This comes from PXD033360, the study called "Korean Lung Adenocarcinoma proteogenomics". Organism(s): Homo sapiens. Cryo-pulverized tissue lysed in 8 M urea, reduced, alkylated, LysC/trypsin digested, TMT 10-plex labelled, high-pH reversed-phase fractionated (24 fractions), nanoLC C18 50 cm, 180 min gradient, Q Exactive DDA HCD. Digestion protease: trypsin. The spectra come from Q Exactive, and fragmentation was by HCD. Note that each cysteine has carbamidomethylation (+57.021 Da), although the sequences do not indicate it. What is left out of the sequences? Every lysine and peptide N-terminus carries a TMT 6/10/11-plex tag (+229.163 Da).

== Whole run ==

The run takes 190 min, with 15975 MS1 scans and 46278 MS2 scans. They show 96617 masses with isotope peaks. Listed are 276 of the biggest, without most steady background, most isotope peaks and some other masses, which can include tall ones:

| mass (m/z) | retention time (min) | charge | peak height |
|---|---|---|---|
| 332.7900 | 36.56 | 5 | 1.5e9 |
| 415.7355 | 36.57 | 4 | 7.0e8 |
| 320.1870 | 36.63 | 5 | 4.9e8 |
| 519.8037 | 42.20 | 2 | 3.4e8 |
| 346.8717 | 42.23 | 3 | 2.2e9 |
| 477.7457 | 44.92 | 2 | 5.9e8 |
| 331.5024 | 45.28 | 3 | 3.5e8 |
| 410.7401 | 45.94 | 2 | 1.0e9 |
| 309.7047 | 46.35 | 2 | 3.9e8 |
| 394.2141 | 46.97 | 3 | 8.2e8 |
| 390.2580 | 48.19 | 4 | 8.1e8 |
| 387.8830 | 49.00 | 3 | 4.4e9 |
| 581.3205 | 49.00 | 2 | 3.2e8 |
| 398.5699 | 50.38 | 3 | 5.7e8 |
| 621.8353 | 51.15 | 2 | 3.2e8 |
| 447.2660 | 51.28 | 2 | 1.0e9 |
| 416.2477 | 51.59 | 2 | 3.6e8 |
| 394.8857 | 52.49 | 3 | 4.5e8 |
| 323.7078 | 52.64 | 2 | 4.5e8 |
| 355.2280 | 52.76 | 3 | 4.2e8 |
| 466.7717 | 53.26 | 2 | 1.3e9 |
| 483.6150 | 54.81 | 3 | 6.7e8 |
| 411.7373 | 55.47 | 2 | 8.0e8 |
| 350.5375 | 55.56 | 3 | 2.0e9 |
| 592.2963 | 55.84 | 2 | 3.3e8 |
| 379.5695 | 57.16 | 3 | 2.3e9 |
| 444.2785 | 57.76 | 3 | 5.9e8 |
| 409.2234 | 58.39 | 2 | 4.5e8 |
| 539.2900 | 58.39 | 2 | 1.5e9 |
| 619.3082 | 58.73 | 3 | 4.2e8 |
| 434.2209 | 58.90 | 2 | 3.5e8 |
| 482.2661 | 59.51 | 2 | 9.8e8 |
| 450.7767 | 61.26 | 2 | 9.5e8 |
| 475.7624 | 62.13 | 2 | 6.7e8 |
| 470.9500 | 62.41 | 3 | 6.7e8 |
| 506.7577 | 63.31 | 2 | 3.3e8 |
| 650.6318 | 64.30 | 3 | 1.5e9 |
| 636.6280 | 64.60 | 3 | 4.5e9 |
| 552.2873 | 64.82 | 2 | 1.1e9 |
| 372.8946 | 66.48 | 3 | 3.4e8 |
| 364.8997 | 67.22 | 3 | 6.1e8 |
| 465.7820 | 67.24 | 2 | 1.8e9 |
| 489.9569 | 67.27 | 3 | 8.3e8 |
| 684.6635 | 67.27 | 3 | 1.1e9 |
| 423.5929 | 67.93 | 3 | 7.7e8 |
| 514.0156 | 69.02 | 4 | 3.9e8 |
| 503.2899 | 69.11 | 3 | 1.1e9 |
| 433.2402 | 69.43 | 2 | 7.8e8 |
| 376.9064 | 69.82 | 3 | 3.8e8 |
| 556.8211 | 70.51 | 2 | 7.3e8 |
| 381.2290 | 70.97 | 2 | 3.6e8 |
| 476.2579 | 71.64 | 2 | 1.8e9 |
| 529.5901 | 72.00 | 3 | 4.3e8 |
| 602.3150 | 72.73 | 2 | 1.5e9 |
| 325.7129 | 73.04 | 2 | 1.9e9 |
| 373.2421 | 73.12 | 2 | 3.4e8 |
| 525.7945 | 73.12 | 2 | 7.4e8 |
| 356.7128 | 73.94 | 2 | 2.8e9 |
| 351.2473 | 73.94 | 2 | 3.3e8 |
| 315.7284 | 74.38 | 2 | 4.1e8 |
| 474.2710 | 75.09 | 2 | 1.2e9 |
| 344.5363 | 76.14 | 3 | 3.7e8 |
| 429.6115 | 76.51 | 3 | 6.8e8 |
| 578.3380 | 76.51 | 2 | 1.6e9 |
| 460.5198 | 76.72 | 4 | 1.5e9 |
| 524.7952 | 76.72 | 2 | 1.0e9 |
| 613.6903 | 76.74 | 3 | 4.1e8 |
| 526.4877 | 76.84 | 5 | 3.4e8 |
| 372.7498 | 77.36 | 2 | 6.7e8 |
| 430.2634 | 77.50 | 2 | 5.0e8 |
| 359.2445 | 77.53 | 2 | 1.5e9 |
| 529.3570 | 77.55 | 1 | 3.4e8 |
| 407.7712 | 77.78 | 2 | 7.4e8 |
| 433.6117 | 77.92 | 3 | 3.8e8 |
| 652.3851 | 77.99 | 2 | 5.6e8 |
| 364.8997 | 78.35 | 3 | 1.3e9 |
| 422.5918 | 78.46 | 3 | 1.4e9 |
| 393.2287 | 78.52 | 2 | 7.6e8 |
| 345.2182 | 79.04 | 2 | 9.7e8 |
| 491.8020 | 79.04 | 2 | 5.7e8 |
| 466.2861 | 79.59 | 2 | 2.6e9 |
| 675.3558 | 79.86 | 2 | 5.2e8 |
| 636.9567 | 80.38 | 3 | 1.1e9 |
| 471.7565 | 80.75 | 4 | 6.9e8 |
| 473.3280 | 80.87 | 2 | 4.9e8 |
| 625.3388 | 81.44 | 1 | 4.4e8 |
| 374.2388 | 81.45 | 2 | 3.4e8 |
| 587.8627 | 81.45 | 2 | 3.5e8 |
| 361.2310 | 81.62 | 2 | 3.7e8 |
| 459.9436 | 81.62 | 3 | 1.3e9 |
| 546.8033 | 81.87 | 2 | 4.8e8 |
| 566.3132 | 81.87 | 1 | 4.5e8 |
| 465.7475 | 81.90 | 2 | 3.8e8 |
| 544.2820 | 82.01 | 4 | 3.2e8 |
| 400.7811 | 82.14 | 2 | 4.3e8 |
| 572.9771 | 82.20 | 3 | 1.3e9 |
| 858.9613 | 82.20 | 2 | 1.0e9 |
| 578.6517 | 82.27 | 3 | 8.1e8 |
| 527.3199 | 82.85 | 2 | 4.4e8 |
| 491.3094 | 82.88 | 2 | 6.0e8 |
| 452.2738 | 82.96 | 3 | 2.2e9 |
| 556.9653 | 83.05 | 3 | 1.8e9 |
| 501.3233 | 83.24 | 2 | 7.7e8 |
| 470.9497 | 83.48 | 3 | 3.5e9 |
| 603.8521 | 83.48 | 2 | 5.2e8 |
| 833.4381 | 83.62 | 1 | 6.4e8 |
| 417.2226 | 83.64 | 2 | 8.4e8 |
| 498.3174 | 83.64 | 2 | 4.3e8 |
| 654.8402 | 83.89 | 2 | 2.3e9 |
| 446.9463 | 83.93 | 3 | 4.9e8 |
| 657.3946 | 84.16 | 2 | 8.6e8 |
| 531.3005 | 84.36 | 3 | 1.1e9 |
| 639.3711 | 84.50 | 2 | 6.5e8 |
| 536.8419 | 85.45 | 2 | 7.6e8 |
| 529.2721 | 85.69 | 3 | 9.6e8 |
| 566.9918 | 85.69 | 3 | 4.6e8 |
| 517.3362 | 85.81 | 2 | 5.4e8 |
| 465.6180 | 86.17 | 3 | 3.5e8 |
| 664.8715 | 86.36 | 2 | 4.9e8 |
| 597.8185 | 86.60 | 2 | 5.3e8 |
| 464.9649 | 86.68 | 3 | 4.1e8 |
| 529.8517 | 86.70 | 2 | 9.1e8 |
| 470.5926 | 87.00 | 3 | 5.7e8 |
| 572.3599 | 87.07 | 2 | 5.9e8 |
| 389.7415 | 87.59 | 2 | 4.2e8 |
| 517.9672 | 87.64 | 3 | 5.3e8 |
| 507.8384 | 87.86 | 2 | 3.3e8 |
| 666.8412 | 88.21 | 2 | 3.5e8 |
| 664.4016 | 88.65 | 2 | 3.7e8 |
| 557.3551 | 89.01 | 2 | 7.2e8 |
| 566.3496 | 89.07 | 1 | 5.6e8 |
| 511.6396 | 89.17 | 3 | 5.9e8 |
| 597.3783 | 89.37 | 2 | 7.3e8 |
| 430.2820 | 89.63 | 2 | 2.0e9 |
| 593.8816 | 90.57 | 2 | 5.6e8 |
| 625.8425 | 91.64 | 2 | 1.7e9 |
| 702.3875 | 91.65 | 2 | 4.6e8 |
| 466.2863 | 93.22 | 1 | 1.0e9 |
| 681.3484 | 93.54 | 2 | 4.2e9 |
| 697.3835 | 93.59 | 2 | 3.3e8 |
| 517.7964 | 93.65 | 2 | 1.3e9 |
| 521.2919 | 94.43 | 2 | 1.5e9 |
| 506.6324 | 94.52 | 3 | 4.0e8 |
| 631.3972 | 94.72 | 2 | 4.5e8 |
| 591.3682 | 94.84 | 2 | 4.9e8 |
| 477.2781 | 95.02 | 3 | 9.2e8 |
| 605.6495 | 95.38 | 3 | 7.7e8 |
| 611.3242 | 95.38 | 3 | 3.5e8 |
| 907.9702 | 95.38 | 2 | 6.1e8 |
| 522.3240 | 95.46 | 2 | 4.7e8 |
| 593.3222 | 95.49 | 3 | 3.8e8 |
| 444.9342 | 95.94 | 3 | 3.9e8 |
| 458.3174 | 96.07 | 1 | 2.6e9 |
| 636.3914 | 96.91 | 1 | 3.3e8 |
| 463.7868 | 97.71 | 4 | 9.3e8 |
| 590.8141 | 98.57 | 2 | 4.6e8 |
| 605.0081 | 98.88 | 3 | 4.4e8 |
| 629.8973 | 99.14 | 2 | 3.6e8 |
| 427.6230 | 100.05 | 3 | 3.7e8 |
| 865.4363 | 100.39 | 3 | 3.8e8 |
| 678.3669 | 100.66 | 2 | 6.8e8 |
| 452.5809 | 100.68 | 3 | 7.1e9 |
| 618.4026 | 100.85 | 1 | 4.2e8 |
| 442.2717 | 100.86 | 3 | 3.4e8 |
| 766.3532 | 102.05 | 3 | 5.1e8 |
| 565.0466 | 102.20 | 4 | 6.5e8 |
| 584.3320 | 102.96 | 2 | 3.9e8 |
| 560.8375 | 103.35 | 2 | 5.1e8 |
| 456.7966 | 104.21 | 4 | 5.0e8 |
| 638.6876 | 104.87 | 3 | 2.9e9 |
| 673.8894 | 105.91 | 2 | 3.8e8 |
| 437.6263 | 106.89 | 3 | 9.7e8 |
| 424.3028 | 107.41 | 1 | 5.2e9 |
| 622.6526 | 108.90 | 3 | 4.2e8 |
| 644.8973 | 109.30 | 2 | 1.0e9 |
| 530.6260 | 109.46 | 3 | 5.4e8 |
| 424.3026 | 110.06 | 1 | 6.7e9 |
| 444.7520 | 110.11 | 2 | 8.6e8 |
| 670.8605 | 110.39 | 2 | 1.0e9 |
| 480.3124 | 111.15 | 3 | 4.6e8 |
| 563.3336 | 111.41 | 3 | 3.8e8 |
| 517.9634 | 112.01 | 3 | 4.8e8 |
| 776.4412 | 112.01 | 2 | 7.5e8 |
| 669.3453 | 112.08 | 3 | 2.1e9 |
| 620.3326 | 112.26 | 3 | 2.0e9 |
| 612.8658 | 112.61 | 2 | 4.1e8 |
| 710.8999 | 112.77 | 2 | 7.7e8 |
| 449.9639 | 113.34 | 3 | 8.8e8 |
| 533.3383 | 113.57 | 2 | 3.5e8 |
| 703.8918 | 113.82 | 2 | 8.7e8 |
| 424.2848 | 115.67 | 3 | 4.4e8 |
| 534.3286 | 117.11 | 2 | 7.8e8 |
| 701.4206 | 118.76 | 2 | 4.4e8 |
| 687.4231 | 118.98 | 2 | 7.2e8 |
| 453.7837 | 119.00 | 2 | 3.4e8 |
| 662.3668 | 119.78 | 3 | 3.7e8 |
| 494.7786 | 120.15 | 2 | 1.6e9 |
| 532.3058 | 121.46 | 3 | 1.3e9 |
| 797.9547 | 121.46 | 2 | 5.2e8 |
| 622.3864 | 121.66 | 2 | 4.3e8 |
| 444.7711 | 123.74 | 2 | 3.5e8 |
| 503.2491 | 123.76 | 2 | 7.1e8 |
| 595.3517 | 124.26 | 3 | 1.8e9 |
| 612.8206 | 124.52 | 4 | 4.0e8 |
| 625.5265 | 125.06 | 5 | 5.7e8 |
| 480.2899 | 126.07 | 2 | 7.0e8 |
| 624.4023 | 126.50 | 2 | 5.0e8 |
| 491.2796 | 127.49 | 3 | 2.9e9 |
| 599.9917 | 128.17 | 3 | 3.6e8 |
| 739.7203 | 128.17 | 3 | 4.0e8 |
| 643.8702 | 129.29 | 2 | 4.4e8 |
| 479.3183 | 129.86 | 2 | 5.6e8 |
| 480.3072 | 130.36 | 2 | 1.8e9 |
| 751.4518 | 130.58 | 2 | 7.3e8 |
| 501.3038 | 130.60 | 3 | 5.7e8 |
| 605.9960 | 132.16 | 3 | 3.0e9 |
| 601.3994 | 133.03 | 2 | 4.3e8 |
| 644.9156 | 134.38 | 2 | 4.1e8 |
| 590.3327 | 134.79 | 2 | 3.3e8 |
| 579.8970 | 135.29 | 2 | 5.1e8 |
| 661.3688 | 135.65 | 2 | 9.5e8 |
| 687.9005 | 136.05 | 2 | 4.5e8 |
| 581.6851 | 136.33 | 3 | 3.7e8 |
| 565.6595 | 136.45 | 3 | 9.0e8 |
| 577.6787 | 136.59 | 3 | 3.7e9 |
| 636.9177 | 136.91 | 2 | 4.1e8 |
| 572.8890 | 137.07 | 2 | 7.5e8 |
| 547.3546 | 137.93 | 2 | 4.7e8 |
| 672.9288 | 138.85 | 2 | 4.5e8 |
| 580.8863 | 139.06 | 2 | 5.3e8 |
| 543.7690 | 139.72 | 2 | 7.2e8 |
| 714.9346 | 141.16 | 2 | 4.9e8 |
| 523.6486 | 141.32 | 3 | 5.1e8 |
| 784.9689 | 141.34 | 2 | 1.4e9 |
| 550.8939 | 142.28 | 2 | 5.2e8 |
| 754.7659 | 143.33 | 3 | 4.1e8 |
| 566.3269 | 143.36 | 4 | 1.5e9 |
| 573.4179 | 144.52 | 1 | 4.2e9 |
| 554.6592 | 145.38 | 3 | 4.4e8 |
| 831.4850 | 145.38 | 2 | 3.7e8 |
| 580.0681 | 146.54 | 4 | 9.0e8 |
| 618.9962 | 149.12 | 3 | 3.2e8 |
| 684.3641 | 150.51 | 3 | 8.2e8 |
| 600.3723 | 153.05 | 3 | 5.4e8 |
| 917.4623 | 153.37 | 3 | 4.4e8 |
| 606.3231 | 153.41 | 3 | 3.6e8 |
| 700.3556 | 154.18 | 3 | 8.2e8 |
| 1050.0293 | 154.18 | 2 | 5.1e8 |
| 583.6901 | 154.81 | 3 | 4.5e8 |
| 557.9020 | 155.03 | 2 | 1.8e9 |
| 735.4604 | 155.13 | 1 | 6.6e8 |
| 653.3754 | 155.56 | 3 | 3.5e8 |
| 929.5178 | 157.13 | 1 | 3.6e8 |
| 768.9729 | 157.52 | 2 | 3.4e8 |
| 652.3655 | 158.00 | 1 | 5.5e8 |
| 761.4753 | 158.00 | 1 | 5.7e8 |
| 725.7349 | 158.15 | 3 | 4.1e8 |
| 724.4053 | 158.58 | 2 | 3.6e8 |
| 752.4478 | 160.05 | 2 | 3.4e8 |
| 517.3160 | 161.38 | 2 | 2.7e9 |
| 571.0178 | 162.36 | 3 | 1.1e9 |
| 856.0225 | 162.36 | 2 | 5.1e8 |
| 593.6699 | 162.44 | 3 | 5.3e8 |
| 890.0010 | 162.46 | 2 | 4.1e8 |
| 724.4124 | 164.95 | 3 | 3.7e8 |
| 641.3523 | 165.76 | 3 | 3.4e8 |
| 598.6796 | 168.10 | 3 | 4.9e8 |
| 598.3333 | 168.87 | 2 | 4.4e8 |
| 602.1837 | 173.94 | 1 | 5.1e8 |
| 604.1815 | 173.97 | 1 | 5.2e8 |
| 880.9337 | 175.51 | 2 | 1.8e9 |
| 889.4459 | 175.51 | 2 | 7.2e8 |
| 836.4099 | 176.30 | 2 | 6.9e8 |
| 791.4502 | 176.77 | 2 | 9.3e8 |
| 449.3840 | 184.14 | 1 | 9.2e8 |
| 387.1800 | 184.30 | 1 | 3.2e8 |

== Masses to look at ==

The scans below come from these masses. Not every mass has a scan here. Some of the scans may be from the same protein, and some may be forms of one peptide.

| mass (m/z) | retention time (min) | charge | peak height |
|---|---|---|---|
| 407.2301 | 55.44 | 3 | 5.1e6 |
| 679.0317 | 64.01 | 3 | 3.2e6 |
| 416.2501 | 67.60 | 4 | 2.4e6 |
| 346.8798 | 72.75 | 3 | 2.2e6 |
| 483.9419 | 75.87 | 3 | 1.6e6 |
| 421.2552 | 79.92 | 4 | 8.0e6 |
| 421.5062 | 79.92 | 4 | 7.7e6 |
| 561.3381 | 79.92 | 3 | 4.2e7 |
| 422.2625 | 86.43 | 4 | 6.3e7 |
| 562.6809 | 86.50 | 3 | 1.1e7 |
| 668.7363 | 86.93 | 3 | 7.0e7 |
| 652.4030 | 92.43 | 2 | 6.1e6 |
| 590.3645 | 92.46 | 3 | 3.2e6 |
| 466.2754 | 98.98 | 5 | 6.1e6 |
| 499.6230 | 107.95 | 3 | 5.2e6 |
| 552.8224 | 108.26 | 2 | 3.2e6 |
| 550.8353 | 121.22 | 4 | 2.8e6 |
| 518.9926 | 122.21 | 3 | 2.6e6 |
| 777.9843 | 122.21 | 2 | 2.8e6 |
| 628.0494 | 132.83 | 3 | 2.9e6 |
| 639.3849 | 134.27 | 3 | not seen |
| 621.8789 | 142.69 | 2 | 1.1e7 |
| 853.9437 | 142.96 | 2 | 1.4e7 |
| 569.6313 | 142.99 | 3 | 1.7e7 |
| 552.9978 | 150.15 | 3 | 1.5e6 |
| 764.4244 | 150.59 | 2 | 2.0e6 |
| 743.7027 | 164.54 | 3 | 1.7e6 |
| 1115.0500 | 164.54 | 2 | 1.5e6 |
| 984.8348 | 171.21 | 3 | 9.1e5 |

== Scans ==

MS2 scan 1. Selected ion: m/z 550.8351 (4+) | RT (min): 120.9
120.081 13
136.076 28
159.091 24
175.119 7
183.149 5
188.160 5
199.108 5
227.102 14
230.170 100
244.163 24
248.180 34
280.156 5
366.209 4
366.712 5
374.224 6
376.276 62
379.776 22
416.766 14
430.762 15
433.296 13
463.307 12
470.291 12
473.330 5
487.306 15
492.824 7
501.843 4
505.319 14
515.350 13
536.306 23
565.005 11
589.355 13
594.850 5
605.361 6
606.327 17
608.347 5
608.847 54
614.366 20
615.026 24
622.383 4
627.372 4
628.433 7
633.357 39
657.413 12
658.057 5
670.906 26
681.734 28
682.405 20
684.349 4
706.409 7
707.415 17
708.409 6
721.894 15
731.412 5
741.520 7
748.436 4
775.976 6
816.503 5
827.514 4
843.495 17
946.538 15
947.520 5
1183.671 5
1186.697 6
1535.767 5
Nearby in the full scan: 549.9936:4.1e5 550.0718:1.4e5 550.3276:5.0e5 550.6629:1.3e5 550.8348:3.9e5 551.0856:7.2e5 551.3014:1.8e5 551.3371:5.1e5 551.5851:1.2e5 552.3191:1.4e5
What each peak is: immonium Y 136.076; internal-PE-CO 199.108; internal-PE 227.102; intact tag 230.170; b2++ 244.163; b4++ 374.224; y1 376.276; y4++ 379.776; b5++ 430.762; b2-NH3 470.291; b6++ 487.306; y6++ 492.824; y2-NH3 515.350; y8-H2O++ 605.361; b8++ 608.847; y8++ 614.366; a3 622.383; y3-NH3 628.433; b3-NH3 633.357; y9++ 670.906; b10++ 721.894; y4-NH3 741.520; y11++ 775.976; b5-NH3 843.495
First choice: TRYPILENPEILRK
ID confidence: 0.99
Protein: Cyclin-H (CCNH, P51946)

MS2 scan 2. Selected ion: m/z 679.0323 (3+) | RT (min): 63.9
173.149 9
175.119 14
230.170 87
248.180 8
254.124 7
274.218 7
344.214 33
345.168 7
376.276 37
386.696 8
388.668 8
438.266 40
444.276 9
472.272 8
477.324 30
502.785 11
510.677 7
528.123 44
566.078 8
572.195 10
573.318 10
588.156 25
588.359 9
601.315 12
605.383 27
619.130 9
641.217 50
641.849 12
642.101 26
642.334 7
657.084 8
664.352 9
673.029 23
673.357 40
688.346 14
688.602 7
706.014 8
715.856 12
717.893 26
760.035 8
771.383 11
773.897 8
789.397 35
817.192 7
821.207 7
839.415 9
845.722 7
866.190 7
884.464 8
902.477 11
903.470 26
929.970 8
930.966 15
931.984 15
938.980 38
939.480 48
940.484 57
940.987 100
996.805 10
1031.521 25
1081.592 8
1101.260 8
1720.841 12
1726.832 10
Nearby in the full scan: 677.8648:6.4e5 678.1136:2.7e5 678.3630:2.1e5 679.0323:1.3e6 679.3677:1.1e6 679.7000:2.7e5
What each peak is: intact tag 230.170; b1 344.214; y1 376.276; y5++ 438.266; a2 444.276; b2 472.272; y2 477.324; y6++ 502.785; a3 573.318; y3-NH3 588.359; b3 601.315; y3 605.383; precursor-H2O+++ 673.029; precursor-NH3+++ 673.357; b4 688.346; b10++ 715.856; y10++ 717.893; b5-H2O 771.383; y11-NH3++ 773.897; b5 789.397; b6-H2O 884.464; b6 902.477; b7 1031.521
First choice: NQESTLEENRQTK
ID confidence: 0.99
Protein: G protein-regulated inducer of neurite outgrowth 3 (GPRIN3, Q6ZVF9)

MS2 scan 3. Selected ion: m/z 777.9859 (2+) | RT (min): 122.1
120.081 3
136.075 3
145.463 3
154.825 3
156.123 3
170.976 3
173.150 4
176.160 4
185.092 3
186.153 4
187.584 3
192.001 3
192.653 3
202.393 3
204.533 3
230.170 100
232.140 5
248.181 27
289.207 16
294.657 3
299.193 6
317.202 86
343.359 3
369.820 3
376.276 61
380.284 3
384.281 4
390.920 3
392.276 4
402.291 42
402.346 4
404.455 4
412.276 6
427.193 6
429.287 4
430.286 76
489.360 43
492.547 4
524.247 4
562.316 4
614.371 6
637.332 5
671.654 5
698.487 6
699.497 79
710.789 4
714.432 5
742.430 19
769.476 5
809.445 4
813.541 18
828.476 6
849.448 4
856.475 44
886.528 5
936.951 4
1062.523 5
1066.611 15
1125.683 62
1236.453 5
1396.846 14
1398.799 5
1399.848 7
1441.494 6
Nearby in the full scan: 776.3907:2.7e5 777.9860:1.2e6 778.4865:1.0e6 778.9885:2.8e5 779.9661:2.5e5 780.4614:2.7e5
What each peak is: internal-PS 185.092; intact tag 230.170; a1 289.207; b1 317.202; y1 376.276; a2 402.291; b2-H2O 412.276; internal-PSQN 427.193; b2 430.286; y2 489.360; internal-PSQNP 524.247; b4 614.371; internal-PSQNPI 637.332; y4 699.497; a5 714.432; b5 742.430; precursor-NH3++ 769.476; y5 813.541; a6 828.476; b6 856.475; b8 1066.611; y8 1125.683
First choice: SLPSQNPILK
ID confidence: 0.99
Protein: Serrate RNA effector molecule homolog (SRRT, Q9BXP5)

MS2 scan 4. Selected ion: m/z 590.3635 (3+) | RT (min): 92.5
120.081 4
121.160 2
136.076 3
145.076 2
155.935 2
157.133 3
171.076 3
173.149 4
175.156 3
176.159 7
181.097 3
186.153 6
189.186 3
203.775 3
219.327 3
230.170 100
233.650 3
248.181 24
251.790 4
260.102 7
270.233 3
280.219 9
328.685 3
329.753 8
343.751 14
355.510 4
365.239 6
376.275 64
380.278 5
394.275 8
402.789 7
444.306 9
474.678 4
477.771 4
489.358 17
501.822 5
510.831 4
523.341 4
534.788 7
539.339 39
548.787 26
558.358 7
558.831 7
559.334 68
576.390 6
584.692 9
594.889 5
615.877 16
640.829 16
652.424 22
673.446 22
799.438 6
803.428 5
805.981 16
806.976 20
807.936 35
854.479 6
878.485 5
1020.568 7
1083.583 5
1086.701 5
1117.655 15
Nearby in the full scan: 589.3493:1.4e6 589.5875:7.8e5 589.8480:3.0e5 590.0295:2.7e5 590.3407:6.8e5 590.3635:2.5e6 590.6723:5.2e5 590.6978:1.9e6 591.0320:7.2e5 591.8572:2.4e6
What each peak is: immonium Y 136.076; intact tag 230.170; b2++ 343.751; y1 376.275; b3++ 394.275; b5++ 501.822; y2 539.339; b6++ 559.334; precursor-NH3+++ 584.692; b7++ 615.877; y3 652.424; y5 854.479; y7 1083.583; b6 1117.655
First choice: KVTQSDLYK
ID confidence: 0.99
Protein: Tumor protein D54 (TPD52L2, O43399)

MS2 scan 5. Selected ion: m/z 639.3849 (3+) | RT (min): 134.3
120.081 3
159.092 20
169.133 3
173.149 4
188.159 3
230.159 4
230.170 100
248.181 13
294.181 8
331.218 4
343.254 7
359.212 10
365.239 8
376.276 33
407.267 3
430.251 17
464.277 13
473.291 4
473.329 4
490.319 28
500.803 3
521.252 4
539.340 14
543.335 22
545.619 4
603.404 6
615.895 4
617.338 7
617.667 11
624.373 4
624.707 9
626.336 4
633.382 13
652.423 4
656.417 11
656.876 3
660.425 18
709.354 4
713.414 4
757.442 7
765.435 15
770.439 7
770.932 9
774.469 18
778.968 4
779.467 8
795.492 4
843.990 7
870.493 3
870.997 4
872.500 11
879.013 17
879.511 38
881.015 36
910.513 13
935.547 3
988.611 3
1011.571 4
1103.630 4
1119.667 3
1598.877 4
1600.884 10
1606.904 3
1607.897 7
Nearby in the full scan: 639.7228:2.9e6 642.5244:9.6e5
What each peak is: intact tag 230.170; a1 331.218; b1 359.212; y1 376.276; b2 430.251; b6++ 464.277; y2-NH3 473.291; y2 490.319; b3 543.335; y3 603.404; precursor-NH3+++ 633.382; b4 656.417; b10++ 656.876; y4 660.425; b11++ 713.414; y5-NH3 757.442; b12++ 770.439; y5 774.469; y12++ 778.968; y12++ isotope 779.467; b5-NH3 795.492; b6-NH3 910.513; b7-NH3 1011.571; y8 1103.630
First choice: EALLRDTINGLNK via the M+1 peak
ID confidence: 0.99
Protein: Peptide-N(4)-(N-acetyl-beta-glucosaminyl)asparagine amidase (NGLY1, Q96IV0)

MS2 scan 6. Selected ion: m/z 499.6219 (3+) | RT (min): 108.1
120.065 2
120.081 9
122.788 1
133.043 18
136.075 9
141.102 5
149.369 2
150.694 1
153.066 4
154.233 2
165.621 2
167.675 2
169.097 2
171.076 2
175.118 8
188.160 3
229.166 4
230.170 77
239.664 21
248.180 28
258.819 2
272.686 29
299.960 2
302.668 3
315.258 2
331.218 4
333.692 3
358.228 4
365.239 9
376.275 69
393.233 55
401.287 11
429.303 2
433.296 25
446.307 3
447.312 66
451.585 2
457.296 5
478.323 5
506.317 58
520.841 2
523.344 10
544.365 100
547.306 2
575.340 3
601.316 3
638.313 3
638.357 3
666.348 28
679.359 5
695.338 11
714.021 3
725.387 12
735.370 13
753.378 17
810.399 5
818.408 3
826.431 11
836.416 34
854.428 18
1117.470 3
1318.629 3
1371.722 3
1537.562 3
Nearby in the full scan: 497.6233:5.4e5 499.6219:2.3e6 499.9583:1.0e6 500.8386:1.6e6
What each peak is: immonium C(cam) 133.043; immonium Y 136.075; internal-PA-CO 141.102; internal-PA 169.097; intact tag 230.170; y3++ 272.686; a1 365.239; y1 376.275; b1 393.233; y2-H2O 429.303; y2 447.312; a2 478.323; b2 506.317; y3 544.365; a3 638.357; b3 666.348; a4 725.387; b4-H2O 735.370; b4 753.378; a5 826.431; b5-H2O 836.416; b5 854.428
First choice: YICSTVPAK
ID confidence: 0.99
Protein: Dedicator of cytokinesis protein 9 (DOCK9, Q9BZ29)

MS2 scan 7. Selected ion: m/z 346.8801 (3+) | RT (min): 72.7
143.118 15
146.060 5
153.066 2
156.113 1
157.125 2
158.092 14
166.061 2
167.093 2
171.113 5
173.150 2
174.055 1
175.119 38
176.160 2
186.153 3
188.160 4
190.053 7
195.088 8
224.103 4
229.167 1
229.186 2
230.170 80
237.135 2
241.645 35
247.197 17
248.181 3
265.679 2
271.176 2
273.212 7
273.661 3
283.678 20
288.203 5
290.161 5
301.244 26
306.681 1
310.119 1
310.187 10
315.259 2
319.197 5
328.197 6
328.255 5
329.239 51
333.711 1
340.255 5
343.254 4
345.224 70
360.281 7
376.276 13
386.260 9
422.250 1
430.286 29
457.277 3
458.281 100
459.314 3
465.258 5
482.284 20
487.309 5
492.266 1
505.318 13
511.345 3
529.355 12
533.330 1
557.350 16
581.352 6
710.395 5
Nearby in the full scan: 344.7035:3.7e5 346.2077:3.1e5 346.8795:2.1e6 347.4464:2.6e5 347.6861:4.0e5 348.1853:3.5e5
What each peak is: internal-GL-CO 143.118; y1-NH3 158.092; internal-HG-CO 167.093; internal-GL 171.113; y1 175.119; internal-HG 195.088; intact tag 230.170; internal-VH 237.135; y4++ 241.645; y2-NH3 271.176; y2 288.203; a1 301.244; y3-NH3 328.197; b1 329.239; y3 345.224; a2 430.286; b2 458.281; y4-NH3 465.258; y4 482.284; a3 529.355; b3 557.350; y5 581.352; y6 710.395
First choice: VEVHGLR
ID confidence: 0.99
Protein: WD repeat-containing protein 81 (WDR81, Q562E7)

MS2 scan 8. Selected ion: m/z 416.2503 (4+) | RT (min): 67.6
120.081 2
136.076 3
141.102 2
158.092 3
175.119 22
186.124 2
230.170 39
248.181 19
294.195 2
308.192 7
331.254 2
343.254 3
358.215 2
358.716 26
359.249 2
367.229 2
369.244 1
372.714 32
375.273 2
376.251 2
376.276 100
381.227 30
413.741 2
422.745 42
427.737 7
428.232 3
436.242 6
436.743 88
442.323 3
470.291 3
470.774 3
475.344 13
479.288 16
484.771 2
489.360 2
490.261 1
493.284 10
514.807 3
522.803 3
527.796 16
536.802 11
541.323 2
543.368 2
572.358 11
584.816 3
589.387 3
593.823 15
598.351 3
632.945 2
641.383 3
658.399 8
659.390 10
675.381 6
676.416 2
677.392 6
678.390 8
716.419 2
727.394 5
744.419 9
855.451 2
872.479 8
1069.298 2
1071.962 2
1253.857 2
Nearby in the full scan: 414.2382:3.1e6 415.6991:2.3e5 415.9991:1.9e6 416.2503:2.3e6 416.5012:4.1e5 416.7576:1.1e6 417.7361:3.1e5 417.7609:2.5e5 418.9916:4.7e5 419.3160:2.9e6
What each peak is: intact tag 230.170; b3++ 308.192; y1-NH3 359.249; b4++ 372.714; y1 376.276; b5-H2O++ 427.737; b5-NH3++ 428.232; b5++ 436.743; b2-NH3 470.291; y2 475.344; b6-NH3++ 484.771; b6++ 493.284; b7-H2O++ 527.796; b7++ 536.802; y3-NH3 572.358; b8-H2O++ 584.816; y3 589.387; b8++ 593.823; b3-NH3 598.351; y4-NH3 659.390; y4 676.416; b4-NH3 727.394; b4 744.419; b5-NH3 855.451; b5 872.479
First choice: RTQEQISNVK via the M+1 peak
ID confidence: 0.99
Protein: Isoform 2 of Nebulette (NEBL, O76041-2)

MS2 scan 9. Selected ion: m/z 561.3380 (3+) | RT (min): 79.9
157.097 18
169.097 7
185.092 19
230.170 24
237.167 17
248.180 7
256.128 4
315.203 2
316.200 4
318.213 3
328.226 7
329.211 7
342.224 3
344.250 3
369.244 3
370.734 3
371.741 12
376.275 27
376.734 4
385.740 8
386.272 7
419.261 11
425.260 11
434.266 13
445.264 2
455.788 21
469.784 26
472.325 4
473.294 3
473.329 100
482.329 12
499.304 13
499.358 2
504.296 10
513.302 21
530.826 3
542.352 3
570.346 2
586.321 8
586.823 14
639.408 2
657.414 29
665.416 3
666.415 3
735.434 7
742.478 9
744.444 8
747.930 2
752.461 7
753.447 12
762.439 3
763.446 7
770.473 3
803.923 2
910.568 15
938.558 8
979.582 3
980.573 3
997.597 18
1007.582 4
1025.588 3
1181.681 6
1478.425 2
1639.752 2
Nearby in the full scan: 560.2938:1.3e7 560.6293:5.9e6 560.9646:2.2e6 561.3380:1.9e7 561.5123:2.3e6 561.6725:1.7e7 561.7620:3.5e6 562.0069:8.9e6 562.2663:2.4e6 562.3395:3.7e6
What each peak is: internal-PS-CO 157.097; internal-PA 169.097; internal-PS 185.092; intact tag 230.170; y2++ 237.167; internal-SPA 256.128; y4++ 329.211; b4++ 342.224; y1 376.275; b5-H2O++ 376.734; b5++ 385.740; b1 386.272; b6-H2O++ 425.260; b6++ 434.266; b7++ 469.784; y2 473.329; b2-NH3 482.329; b2 499.358; b8-H2O++ 504.296; b8++ 513.302; y3-H2O 542.352; y4-H2O 639.408; y4 657.414; b4-NH3 666.415; a5 742.478; y5 744.444; b5-H2O 752.461; b5-NH3 753.447; b5 770.473; a7 910.568; b7 938.558; a8 997.597; b8-H2O 1007.582; b8 1025.588
First choice: RLPSSPASPSPK
ID confidence: 0.99
Protein: Band 4.1-like protein 1 (EPB41L1, Q9H4G0)

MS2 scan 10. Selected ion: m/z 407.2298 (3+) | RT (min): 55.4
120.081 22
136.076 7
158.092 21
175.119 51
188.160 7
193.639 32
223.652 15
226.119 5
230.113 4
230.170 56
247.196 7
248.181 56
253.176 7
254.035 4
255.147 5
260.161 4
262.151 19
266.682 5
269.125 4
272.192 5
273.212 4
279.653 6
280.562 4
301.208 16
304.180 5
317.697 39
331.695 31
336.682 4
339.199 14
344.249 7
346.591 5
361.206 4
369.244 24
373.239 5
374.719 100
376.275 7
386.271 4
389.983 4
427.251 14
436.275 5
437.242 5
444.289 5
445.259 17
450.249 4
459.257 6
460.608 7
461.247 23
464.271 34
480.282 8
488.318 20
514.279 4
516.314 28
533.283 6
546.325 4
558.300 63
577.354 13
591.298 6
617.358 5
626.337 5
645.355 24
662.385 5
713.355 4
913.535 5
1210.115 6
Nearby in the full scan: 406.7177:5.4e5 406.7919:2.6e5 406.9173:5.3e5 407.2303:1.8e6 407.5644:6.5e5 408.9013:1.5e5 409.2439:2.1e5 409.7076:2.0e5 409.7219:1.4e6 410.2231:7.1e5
What each peak is: immonium F 120.081; y1-NH3 158.092; y1 175.119; b1++ 193.639; intact tag 230.170; y5++ 279.653; b3++ 331.695; b1 386.271; b6-H2O++ 450.249; b6++ 459.257; y4 461.247; b7-H2O++ 514.279; b2-NH3 516.314; y5 558.300; b3-NH3 645.355; b3 662.385
First choice: RFEPGTQR
ID confidence: 0.95
Protein: MOB kinase activator 3C (MOB3C, Q70IA8)

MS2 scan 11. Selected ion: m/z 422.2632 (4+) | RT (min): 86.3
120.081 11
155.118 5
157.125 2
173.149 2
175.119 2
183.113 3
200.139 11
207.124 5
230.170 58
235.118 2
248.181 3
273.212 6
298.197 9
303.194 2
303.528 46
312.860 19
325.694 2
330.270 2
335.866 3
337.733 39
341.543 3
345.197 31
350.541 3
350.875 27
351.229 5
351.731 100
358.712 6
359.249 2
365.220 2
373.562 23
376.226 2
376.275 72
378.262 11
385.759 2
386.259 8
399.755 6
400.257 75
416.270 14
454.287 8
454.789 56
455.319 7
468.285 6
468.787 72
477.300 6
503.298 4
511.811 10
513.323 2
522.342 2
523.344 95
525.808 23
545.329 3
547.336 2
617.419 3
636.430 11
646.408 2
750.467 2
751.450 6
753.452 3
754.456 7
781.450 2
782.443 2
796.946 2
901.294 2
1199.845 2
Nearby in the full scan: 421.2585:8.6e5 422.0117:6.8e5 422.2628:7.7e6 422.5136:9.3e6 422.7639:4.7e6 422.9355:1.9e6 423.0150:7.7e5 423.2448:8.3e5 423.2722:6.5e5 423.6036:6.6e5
What each peak is: immonium F 120.081; internal-PH-CO 207.124; intact tag 230.170; internal-PH 235.118; b4+++ 312.860; b1 345.197; b5+++ 350.875; b2++ 351.731; y1-NH3 359.249; y1 376.275; b3++ 400.257; internal-KP 455.319; b4++ 468.787; y2 523.344; b5++ 525.808; y3 636.430; y4 750.467
First choice: DKPHNIFK
ID confidence: 0.99
Protein: DnaJ homolog subfamily B member 1 (DNAJB1, P25685)

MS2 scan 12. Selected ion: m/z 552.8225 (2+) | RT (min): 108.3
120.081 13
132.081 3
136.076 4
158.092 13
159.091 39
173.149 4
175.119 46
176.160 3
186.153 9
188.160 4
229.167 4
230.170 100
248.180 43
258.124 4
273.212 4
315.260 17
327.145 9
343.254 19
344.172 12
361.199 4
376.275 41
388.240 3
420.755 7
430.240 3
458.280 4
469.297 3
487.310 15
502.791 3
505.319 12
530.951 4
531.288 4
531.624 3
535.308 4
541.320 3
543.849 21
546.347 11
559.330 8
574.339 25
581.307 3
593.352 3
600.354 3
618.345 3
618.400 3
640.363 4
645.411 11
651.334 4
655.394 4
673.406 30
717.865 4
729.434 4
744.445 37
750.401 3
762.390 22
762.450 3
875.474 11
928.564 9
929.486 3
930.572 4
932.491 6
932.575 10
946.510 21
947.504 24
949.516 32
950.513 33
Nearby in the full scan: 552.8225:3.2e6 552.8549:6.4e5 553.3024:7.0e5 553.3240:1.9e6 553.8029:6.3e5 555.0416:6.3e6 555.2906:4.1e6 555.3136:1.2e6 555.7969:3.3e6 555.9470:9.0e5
What each peak is: y1-NH3 158.092; immonium W 159.091; y1 175.119; intact tag 230.170; a1 315.260; b1 343.254; y2-NH3 344.172; y2 361.199; b3-H2O 469.297; b3 487.310; a4 546.347; b4 574.339; a5 645.411; b5-H2O 655.394; b5 673.406; b6 744.445; y7 762.390
First choice: ISGSVAWR
ID confidence: 0.99
Protein: Peptide-N(4)-(N-acetyl-beta-glucosaminyl)asparagine amidase (NGLY1, Q96IV0)

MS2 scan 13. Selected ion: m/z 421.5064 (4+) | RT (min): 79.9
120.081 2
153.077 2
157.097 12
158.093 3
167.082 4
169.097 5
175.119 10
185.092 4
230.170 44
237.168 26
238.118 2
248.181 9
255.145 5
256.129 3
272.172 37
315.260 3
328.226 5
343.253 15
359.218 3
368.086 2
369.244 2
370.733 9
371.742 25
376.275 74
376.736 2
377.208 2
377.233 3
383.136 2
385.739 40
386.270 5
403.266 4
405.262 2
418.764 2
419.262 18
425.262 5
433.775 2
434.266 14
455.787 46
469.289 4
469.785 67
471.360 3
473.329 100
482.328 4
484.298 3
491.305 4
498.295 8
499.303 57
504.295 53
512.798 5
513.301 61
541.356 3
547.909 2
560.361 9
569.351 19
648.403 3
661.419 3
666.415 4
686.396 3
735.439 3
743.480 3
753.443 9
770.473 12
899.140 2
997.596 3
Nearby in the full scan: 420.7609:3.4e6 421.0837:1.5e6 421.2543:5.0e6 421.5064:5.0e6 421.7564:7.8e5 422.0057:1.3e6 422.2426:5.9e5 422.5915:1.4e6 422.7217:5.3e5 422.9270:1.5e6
What each peak is: internal-PS-CO 157.097; internal-PS-H2O 167.082; internal-PA 169.097; internal-PS 185.092; intact tag 230.170; y2++ 237.168; internal-SPA-H2O 238.118; internal-SPA 256.129; y3-NH3++ 272.172; y1 376.275; b5-H2O++ 376.736; b5++ 385.739; b1 386.270; b6-H2O++ 425.262; b6++ 434.266; b7++ 469.785; a2 471.360; y2 473.329; b2-NH3 482.328; b8-H2O++ 504.295; b8++ 513.301; y3 560.361; b4-NH3 666.415; b5-NH3 753.443; b5 770.473
First choice: RLPSSPASPSPK via the M+1 peak
ID confidence: 0.99
Protein: Band 4.1-like protein 1 (EPB41L1, Q9H4G0)

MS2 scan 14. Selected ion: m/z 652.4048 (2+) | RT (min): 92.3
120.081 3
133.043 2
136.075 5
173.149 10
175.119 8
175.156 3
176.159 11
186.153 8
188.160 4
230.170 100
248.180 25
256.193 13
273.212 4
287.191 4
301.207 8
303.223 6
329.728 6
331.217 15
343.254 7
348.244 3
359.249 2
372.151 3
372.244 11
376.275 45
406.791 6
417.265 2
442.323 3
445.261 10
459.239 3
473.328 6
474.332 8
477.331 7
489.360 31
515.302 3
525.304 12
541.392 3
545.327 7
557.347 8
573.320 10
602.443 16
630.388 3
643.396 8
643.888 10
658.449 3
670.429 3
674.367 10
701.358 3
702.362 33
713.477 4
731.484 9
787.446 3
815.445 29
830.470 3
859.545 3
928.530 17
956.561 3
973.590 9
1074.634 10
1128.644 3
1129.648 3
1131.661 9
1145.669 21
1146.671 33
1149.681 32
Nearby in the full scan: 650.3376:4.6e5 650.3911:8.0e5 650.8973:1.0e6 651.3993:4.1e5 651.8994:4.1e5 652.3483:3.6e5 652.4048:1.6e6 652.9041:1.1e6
What each peak is: intact tag 230.170; a1 303.223; b1 331.217; y1-NH3 359.249; internal-NQE 372.151; y1 376.275; a2 417.265; b2 445.261; y2 489.360; a3 545.327; b3 573.320; y3 602.443; precursor-H2O++ 643.396; precursor-NH3++ 643.888; a4 674.367; b4 702.362; y4-H2O 713.477; y4 731.484; a5 787.446; b5 815.445; y5 859.545; b6 928.530; y6-NH3 956.561; y6 973.590
First choice: TNQEILK
ID confidence: 0.99
Protein: Ral GTPase-activating protein subunit beta (RALGAPB, Q86X10)

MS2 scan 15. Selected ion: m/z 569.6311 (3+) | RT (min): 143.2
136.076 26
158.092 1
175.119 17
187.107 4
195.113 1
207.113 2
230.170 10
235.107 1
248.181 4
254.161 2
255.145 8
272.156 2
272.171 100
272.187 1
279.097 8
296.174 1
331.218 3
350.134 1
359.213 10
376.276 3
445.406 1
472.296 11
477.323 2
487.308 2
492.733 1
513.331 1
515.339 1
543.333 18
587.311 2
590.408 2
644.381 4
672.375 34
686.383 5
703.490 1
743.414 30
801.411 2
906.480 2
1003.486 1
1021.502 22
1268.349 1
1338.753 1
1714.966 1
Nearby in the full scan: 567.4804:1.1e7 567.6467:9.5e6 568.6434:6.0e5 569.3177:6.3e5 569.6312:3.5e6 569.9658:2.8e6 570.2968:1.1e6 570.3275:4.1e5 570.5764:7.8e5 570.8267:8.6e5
What each peak is: immonium Y 136.076; y1-NH3 158.092; y1 175.119; internal-AY-CO 207.113; intact tag 230.170; internal-AY 235.107; y2-H2O 254.161; y2-NH3 255.145; y2 272.171; internal-YD 279.097; a1 331.218; internal-AYD 350.134; b1 359.213; b2 472.296; a3 515.339; b3 543.333; y5 587.311; a4 644.381; b4 672.375; y6 686.383; b5 743.414; y7 801.411; b6 906.480; b7-H2O 1003.486; b7 1021.502
First choice: EIAEAYDVLSDPR
ID confidence: 0.99
Protein: DnaJ homolog subfamily B member 1 (DNAJB1, P25685)

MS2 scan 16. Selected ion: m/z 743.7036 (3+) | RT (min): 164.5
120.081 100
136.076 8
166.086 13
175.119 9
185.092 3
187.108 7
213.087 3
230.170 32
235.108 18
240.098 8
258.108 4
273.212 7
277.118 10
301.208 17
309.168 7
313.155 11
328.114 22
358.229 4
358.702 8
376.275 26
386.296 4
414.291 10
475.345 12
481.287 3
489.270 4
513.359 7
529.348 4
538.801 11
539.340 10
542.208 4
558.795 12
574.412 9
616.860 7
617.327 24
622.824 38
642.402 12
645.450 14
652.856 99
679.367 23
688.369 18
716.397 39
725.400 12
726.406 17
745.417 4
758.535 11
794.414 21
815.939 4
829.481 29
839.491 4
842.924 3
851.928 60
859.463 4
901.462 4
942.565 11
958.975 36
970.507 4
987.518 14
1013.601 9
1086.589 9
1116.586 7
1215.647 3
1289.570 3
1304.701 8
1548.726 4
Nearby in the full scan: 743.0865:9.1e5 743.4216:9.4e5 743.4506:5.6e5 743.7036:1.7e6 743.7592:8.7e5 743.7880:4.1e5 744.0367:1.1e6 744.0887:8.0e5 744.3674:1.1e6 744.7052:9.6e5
What each peak is: immonium F 120.081; immonium Y 136.076; y1 166.086; internal-PD-CO 185.092; internal-PD 213.087; intact tag 230.170; a1 273.212; b1 301.208; y2 313.155; internal-PDD 328.114; a2 386.296; b2 414.291; b6++ 481.287; b3 513.359; b7++ 538.801; internal-PDDVD 542.208; b4 642.402; b9++ 652.856; b10-H2O++ 679.367; b10++ 688.369; b12++ 794.414; b13-H2O++ 842.924; b13++ 851.928; b14++ 901.462; b15++ 958.975; b9 1304.701
First choice: AIVEYRDLDAPDDVDFF
ID confidence: 0.99
Protein: Serrate RNA effector molecule homolog (SRRT, Q9BXP5)

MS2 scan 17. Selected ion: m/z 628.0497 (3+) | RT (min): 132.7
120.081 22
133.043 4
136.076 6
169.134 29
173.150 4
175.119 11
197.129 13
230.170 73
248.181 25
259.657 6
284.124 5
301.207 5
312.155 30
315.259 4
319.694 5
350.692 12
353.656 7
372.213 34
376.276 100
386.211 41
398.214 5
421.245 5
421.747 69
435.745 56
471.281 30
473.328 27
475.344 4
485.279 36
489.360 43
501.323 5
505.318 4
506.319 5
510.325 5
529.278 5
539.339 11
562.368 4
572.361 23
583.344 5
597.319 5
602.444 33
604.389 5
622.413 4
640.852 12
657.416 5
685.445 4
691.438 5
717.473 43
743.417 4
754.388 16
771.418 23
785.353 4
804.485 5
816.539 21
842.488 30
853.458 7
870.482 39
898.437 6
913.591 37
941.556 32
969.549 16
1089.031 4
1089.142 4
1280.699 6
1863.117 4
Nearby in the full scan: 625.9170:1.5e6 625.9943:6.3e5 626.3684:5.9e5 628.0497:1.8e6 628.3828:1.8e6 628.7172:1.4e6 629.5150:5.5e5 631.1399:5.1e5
What each peak is: immonium C(cam) 133.043; internal-VP-CO 169.134; internal-VP 197.129; intact tag 230.170; internal-PVD 312.155; b4++ 350.692; y1 376.276; b5++ 386.211; b6++ 435.745; b7++ 485.279; y2 489.360; b2-NH3 529.278; b9++ 583.344; y3 602.444; b10++ 640.852; y4 717.473; a5 743.417; b5-NH3 754.388; b5 771.418; y5 816.539; a6 842.488; b6-NH3 853.458; b6 870.482; y6 913.591; a7 941.556; b7 969.549; b10 1280.699
First choice: RCPGAVVPVDLLK
ID confidence: 0.99
Protein: Constitutive coactivator of PPAR-gamma-like protein 2 (FAM120C, Q9NX05)

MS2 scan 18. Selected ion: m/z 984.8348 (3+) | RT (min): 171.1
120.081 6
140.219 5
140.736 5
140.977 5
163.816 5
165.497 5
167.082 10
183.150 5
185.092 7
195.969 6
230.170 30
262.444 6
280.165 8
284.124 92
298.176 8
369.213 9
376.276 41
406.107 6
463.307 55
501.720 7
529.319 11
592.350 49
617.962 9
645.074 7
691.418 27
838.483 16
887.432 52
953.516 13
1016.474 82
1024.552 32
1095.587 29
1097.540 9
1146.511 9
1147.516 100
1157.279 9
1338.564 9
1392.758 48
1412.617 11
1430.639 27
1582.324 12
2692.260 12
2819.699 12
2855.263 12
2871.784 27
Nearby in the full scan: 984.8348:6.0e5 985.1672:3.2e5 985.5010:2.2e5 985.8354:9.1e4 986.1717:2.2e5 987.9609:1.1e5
What each peak is: -
First choice: not identified

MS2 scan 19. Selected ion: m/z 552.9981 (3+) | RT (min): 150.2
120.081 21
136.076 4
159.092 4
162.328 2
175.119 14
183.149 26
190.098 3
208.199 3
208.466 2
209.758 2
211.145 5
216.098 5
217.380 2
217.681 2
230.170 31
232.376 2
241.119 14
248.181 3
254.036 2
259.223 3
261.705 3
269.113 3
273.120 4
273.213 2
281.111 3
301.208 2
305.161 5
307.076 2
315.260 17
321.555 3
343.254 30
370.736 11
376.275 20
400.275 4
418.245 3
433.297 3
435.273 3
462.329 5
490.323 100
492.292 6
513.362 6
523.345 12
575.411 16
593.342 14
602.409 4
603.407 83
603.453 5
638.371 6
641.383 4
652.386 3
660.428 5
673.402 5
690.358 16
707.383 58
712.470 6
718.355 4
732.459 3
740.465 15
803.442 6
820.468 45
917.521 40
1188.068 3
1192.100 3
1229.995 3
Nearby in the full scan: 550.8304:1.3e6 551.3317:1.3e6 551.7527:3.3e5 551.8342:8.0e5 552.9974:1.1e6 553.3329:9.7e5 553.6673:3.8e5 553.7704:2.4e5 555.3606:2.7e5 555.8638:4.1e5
What each peak is: immonium F 120.081; y1 175.119; internal-PL-CO 183.149; internal-PL 211.145; internal-NT 216.098; intact tag 230.170; internal-NTG 273.120; y2-NH3 305.161; a1 315.260; b1 343.254; b4++ 370.736; y3-NH3 418.245; y3 435.273; a2 462.329; b2 490.323; y4 492.292; a3 575.411; y5 593.342; b3 603.407; y6-NH3 690.358; y6 707.383; a4 712.470; b4 740.465; y7-NH3 803.442; y7 820.468; y8 917.521
First choice: IFIHPLNTGLFR
ID confidence: 0.99
Protein: Ral GTPase-activating protein subunit beta (RALGAPB, Q86X10)

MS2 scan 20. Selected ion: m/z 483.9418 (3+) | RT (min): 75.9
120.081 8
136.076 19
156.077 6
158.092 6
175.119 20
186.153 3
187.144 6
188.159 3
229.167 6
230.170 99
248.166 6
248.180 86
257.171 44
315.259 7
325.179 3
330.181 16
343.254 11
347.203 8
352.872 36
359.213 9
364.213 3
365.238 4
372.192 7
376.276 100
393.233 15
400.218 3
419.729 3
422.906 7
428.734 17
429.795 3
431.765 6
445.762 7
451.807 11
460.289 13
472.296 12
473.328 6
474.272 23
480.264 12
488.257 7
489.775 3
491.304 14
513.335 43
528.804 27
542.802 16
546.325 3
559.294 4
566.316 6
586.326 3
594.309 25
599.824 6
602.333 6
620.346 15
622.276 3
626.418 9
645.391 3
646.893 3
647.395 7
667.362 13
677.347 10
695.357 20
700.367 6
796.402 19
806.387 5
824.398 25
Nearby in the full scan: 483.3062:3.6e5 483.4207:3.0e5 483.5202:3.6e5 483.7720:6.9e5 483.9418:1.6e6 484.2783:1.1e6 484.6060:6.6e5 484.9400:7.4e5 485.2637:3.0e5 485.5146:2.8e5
What each peak is: immonium Y 136.076; intact tag 230.170; y2++ 257.171; a1 365.238; y1 376.276; b1 393.233; b2 480.264; y2 513.335; a3 566.316; b3 594.309; y3 626.418; a4 667.362; b4-H2O 677.347; b4 695.357; a5 796.402; b5-H2O 806.387; b5 824.398
First choice: YSNTEIHK
ID confidence: 0.98
Protein: Chondroitin sulfate synthase 1 (CHSY1, Q86X52)

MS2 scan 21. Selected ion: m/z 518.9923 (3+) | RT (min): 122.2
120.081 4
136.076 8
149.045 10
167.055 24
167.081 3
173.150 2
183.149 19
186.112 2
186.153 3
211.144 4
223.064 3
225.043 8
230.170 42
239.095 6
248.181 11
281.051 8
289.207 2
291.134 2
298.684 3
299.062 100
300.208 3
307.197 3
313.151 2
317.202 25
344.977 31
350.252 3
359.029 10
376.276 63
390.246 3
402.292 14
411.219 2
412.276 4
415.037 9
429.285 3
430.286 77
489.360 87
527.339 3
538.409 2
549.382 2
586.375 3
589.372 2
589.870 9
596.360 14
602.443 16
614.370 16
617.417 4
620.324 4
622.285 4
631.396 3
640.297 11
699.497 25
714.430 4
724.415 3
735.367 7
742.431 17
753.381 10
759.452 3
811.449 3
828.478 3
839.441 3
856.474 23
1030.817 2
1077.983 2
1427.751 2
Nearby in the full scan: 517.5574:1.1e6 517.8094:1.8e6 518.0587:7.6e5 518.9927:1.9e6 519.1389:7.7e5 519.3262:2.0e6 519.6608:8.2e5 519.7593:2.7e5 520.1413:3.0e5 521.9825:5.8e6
Same neutral mass as scan 3, in a different charge state and at about the same time. Recurring here: scan 3's b1, b2, b4, b5, b6, y1, y2 and y4.
What each peak is: internal-LP-CO 183.149; internal-LP 211.144; intact tag 230.170; a1 289.207; internal-PSQ 313.151; b1 317.202; y4++ 350.252; y1 376.276; a2 402.292; b2-H2O 412.276; b2 430.286; y2 489.360; b3 527.339; a4 586.375; b4-H2O 596.360; y3 602.443; b4 614.370; y4 699.497; a5 714.430; b5-H2O 724.415; b5 742.431; a6 828.478; b6-NH3 839.441; b6 856.474
First choice: SLPSQNPILK
ID confidence: 0.99
Protein: Serrate RNA effector molecule homolog (SRRT, Q9BXP5)

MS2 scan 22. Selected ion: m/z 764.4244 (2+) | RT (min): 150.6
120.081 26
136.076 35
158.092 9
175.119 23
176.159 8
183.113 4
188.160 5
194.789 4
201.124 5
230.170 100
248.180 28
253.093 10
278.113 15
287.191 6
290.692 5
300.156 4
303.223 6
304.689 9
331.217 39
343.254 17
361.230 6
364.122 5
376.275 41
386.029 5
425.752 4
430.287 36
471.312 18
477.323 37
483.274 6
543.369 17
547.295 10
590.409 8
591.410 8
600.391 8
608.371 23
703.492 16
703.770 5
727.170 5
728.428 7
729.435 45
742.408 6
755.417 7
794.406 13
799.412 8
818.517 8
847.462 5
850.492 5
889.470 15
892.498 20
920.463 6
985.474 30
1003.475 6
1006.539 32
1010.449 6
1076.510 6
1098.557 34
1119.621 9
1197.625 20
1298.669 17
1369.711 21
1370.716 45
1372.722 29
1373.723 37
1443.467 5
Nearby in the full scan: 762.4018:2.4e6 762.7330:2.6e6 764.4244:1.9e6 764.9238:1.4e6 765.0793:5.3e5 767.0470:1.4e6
What each peak is: immonium F 120.081; immonium Y 136.076; y1-NH3 158.092; y1 175.119; intact tag 230.170; internal-LGE 300.156; a1 303.223; b1 331.217; b2 430.287; b3 543.369; b4 600.391; b5 729.435; precursor-H2O++ 755.417; y6 799.412; b6 892.498; y8 985.474; b7 1006.539; y9 1098.557; b8 1119.621; y10 1197.625
First choice: TVLGEYNLFSR
ID confidence: 0.99
Protein: Protein TASOR (TASOR, Q9UK61)

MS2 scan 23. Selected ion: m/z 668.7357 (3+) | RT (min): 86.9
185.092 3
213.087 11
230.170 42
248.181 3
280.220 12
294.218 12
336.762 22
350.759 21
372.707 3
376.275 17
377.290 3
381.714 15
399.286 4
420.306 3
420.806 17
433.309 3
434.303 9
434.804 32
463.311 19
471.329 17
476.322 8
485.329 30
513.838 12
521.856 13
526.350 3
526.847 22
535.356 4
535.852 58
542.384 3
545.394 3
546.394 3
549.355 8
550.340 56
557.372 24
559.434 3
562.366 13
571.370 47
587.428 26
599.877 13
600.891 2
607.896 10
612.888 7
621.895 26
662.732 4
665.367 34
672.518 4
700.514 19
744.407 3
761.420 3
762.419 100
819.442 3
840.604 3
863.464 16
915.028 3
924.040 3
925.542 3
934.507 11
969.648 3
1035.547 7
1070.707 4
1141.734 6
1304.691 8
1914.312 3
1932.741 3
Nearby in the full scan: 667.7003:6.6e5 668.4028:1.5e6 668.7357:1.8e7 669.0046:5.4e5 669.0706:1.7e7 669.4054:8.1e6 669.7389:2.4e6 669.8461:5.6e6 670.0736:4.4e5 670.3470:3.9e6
What each peak is: internal-PD-CO 185.092; internal-PD 213.087; intact tag 230.170; b1++ 294.218; b2++ 350.759; y5-H2O++ 372.707; y1 376.275; y5++ 381.714; b3++ 399.286; b4++ 434.804; y2 463.311; b5-H2O++ 476.322; b5++ 485.329; b6-H2O++ 526.847; b6++ 535.852; y3 550.340; a1 559.434; b7-H2O++ 562.366; b7++ 571.370; b1 587.428; b8-H2O++ 612.888; b8++ 621.895; precursor-H2O+++ 662.732; y4 665.367; a2 672.518; b2 700.514; y5-H2O 744.407; y5 762.419; y6 863.464; y7 934.507; b5 969.648; y8 1035.547; b6 1070.707; b7 1141.734; y11 1304.691
First choice: KLPATTATPDSSK
ID confidence: 0.99
Protein: SH3 domain-containing kinase-binding protein 1 (SH3KBP1, Q96B97)

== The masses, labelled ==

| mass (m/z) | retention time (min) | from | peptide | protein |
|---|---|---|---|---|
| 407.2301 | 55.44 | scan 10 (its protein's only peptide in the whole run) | RFEPGTQR | MOB3C (rests on one peptide) |
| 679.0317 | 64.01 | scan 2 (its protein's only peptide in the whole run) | NQESTLEENRQTK | GPRIN3 (rests on one peptide) |
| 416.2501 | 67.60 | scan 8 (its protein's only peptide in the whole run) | RTQEQISNVK via the M+1 peak | NEBL (rests on one peptide) |
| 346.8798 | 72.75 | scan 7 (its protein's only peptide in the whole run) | VEVHGLR | WDR81 (rests on one peptide) |
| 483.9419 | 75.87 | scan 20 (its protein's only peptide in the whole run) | YSNTEIHK | CHSY1 (rests on one peptide) |
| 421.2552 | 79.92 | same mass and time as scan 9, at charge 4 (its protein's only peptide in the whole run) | RLPSSPASPSPK | EPB41L1 (rests on one peptide) |
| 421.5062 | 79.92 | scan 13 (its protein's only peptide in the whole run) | RLPSSPASPSPK via the M+1 peak | EPB41L1 (rests on one peptide) |
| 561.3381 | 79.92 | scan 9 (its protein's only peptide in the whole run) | RLPSSPASPSPK | EPB41L1 (rests on one peptide) |
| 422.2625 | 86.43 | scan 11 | DKPHNIFK | DNAJB1 |
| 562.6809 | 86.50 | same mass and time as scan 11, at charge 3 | DKPHNIFK | DNAJB1 |
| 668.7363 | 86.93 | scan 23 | KLPATTATPDSSK | SH3KBP1 |
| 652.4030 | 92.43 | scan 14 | TNQEILK | RALGAPB |
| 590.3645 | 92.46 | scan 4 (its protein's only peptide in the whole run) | KVTQSDLYK | TPD52L2 (rests on one peptide) |
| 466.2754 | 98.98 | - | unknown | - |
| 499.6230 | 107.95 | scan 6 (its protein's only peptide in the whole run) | YICSTVPAK | DOCK9 (rests on one peptide) |
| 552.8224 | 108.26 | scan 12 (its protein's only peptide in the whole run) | ISGSVAWR | NGLY1 (rests on one peptide) |
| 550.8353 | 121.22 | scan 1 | TRYPILENPEILRK | CCNH |
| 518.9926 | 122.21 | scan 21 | SLPSQNPILK | SRRT |
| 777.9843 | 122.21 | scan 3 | SLPSQNPILK | SRRT |
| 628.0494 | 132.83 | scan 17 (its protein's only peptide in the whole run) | RCPGAVVPVDLLK | FAM120C (rests on one peptide) |
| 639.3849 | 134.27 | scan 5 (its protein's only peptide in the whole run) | EALLRDTINGLNK via the M+1 peak | NGLY1 (rests on one peptide) |
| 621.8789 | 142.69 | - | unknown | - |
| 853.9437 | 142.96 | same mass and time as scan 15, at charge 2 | EIAEAYDVLSDPR | DNAJB1 |
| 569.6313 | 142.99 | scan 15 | EIAEAYDVLSDPR | DNAJB1 |
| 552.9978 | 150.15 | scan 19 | IFIHPLNTGLFR | RALGAPB |
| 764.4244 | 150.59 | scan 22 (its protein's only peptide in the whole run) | TVLGEYNLFSR | TASOR (rests on one peptide) |
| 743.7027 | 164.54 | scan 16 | AIVEYRDLDAPDDVDFF | SRRT |
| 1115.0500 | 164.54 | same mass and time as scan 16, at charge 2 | AIVEYRDLDAPDDVDFF | SRRT |
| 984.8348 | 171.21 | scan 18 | unknown | - |

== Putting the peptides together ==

- Scans 3, 16 and 21: 2 peptides of Serrate RNA effector molecule homolog (SRRT, Q9BXP5). These scans cover residues 550-559 and 860-876 of its 876 residues.
- Scans 5 and 12: 2 peptides of Peptide-N(4)-(N-acetyl-beta-glucosaminyl)asparagine amidase (NGLY1, Q96IV0). These scans cover residues 407-419 and 459-466 of its 654 residues.
- Scans 11 and 15: 2 peptides of DnaJ homolog subfamily B member 1 (DNAJB1, P25685). These scans cover residues 47-59 and 241-248 of its 340 residues.
- Scans 14 and 19: 2 peptides of Ral GTPase-activating protein subunit beta (RALGAPB, Q86X10). These scans cover residues 1174-1180 and 1392-1403 of its 1494 residues.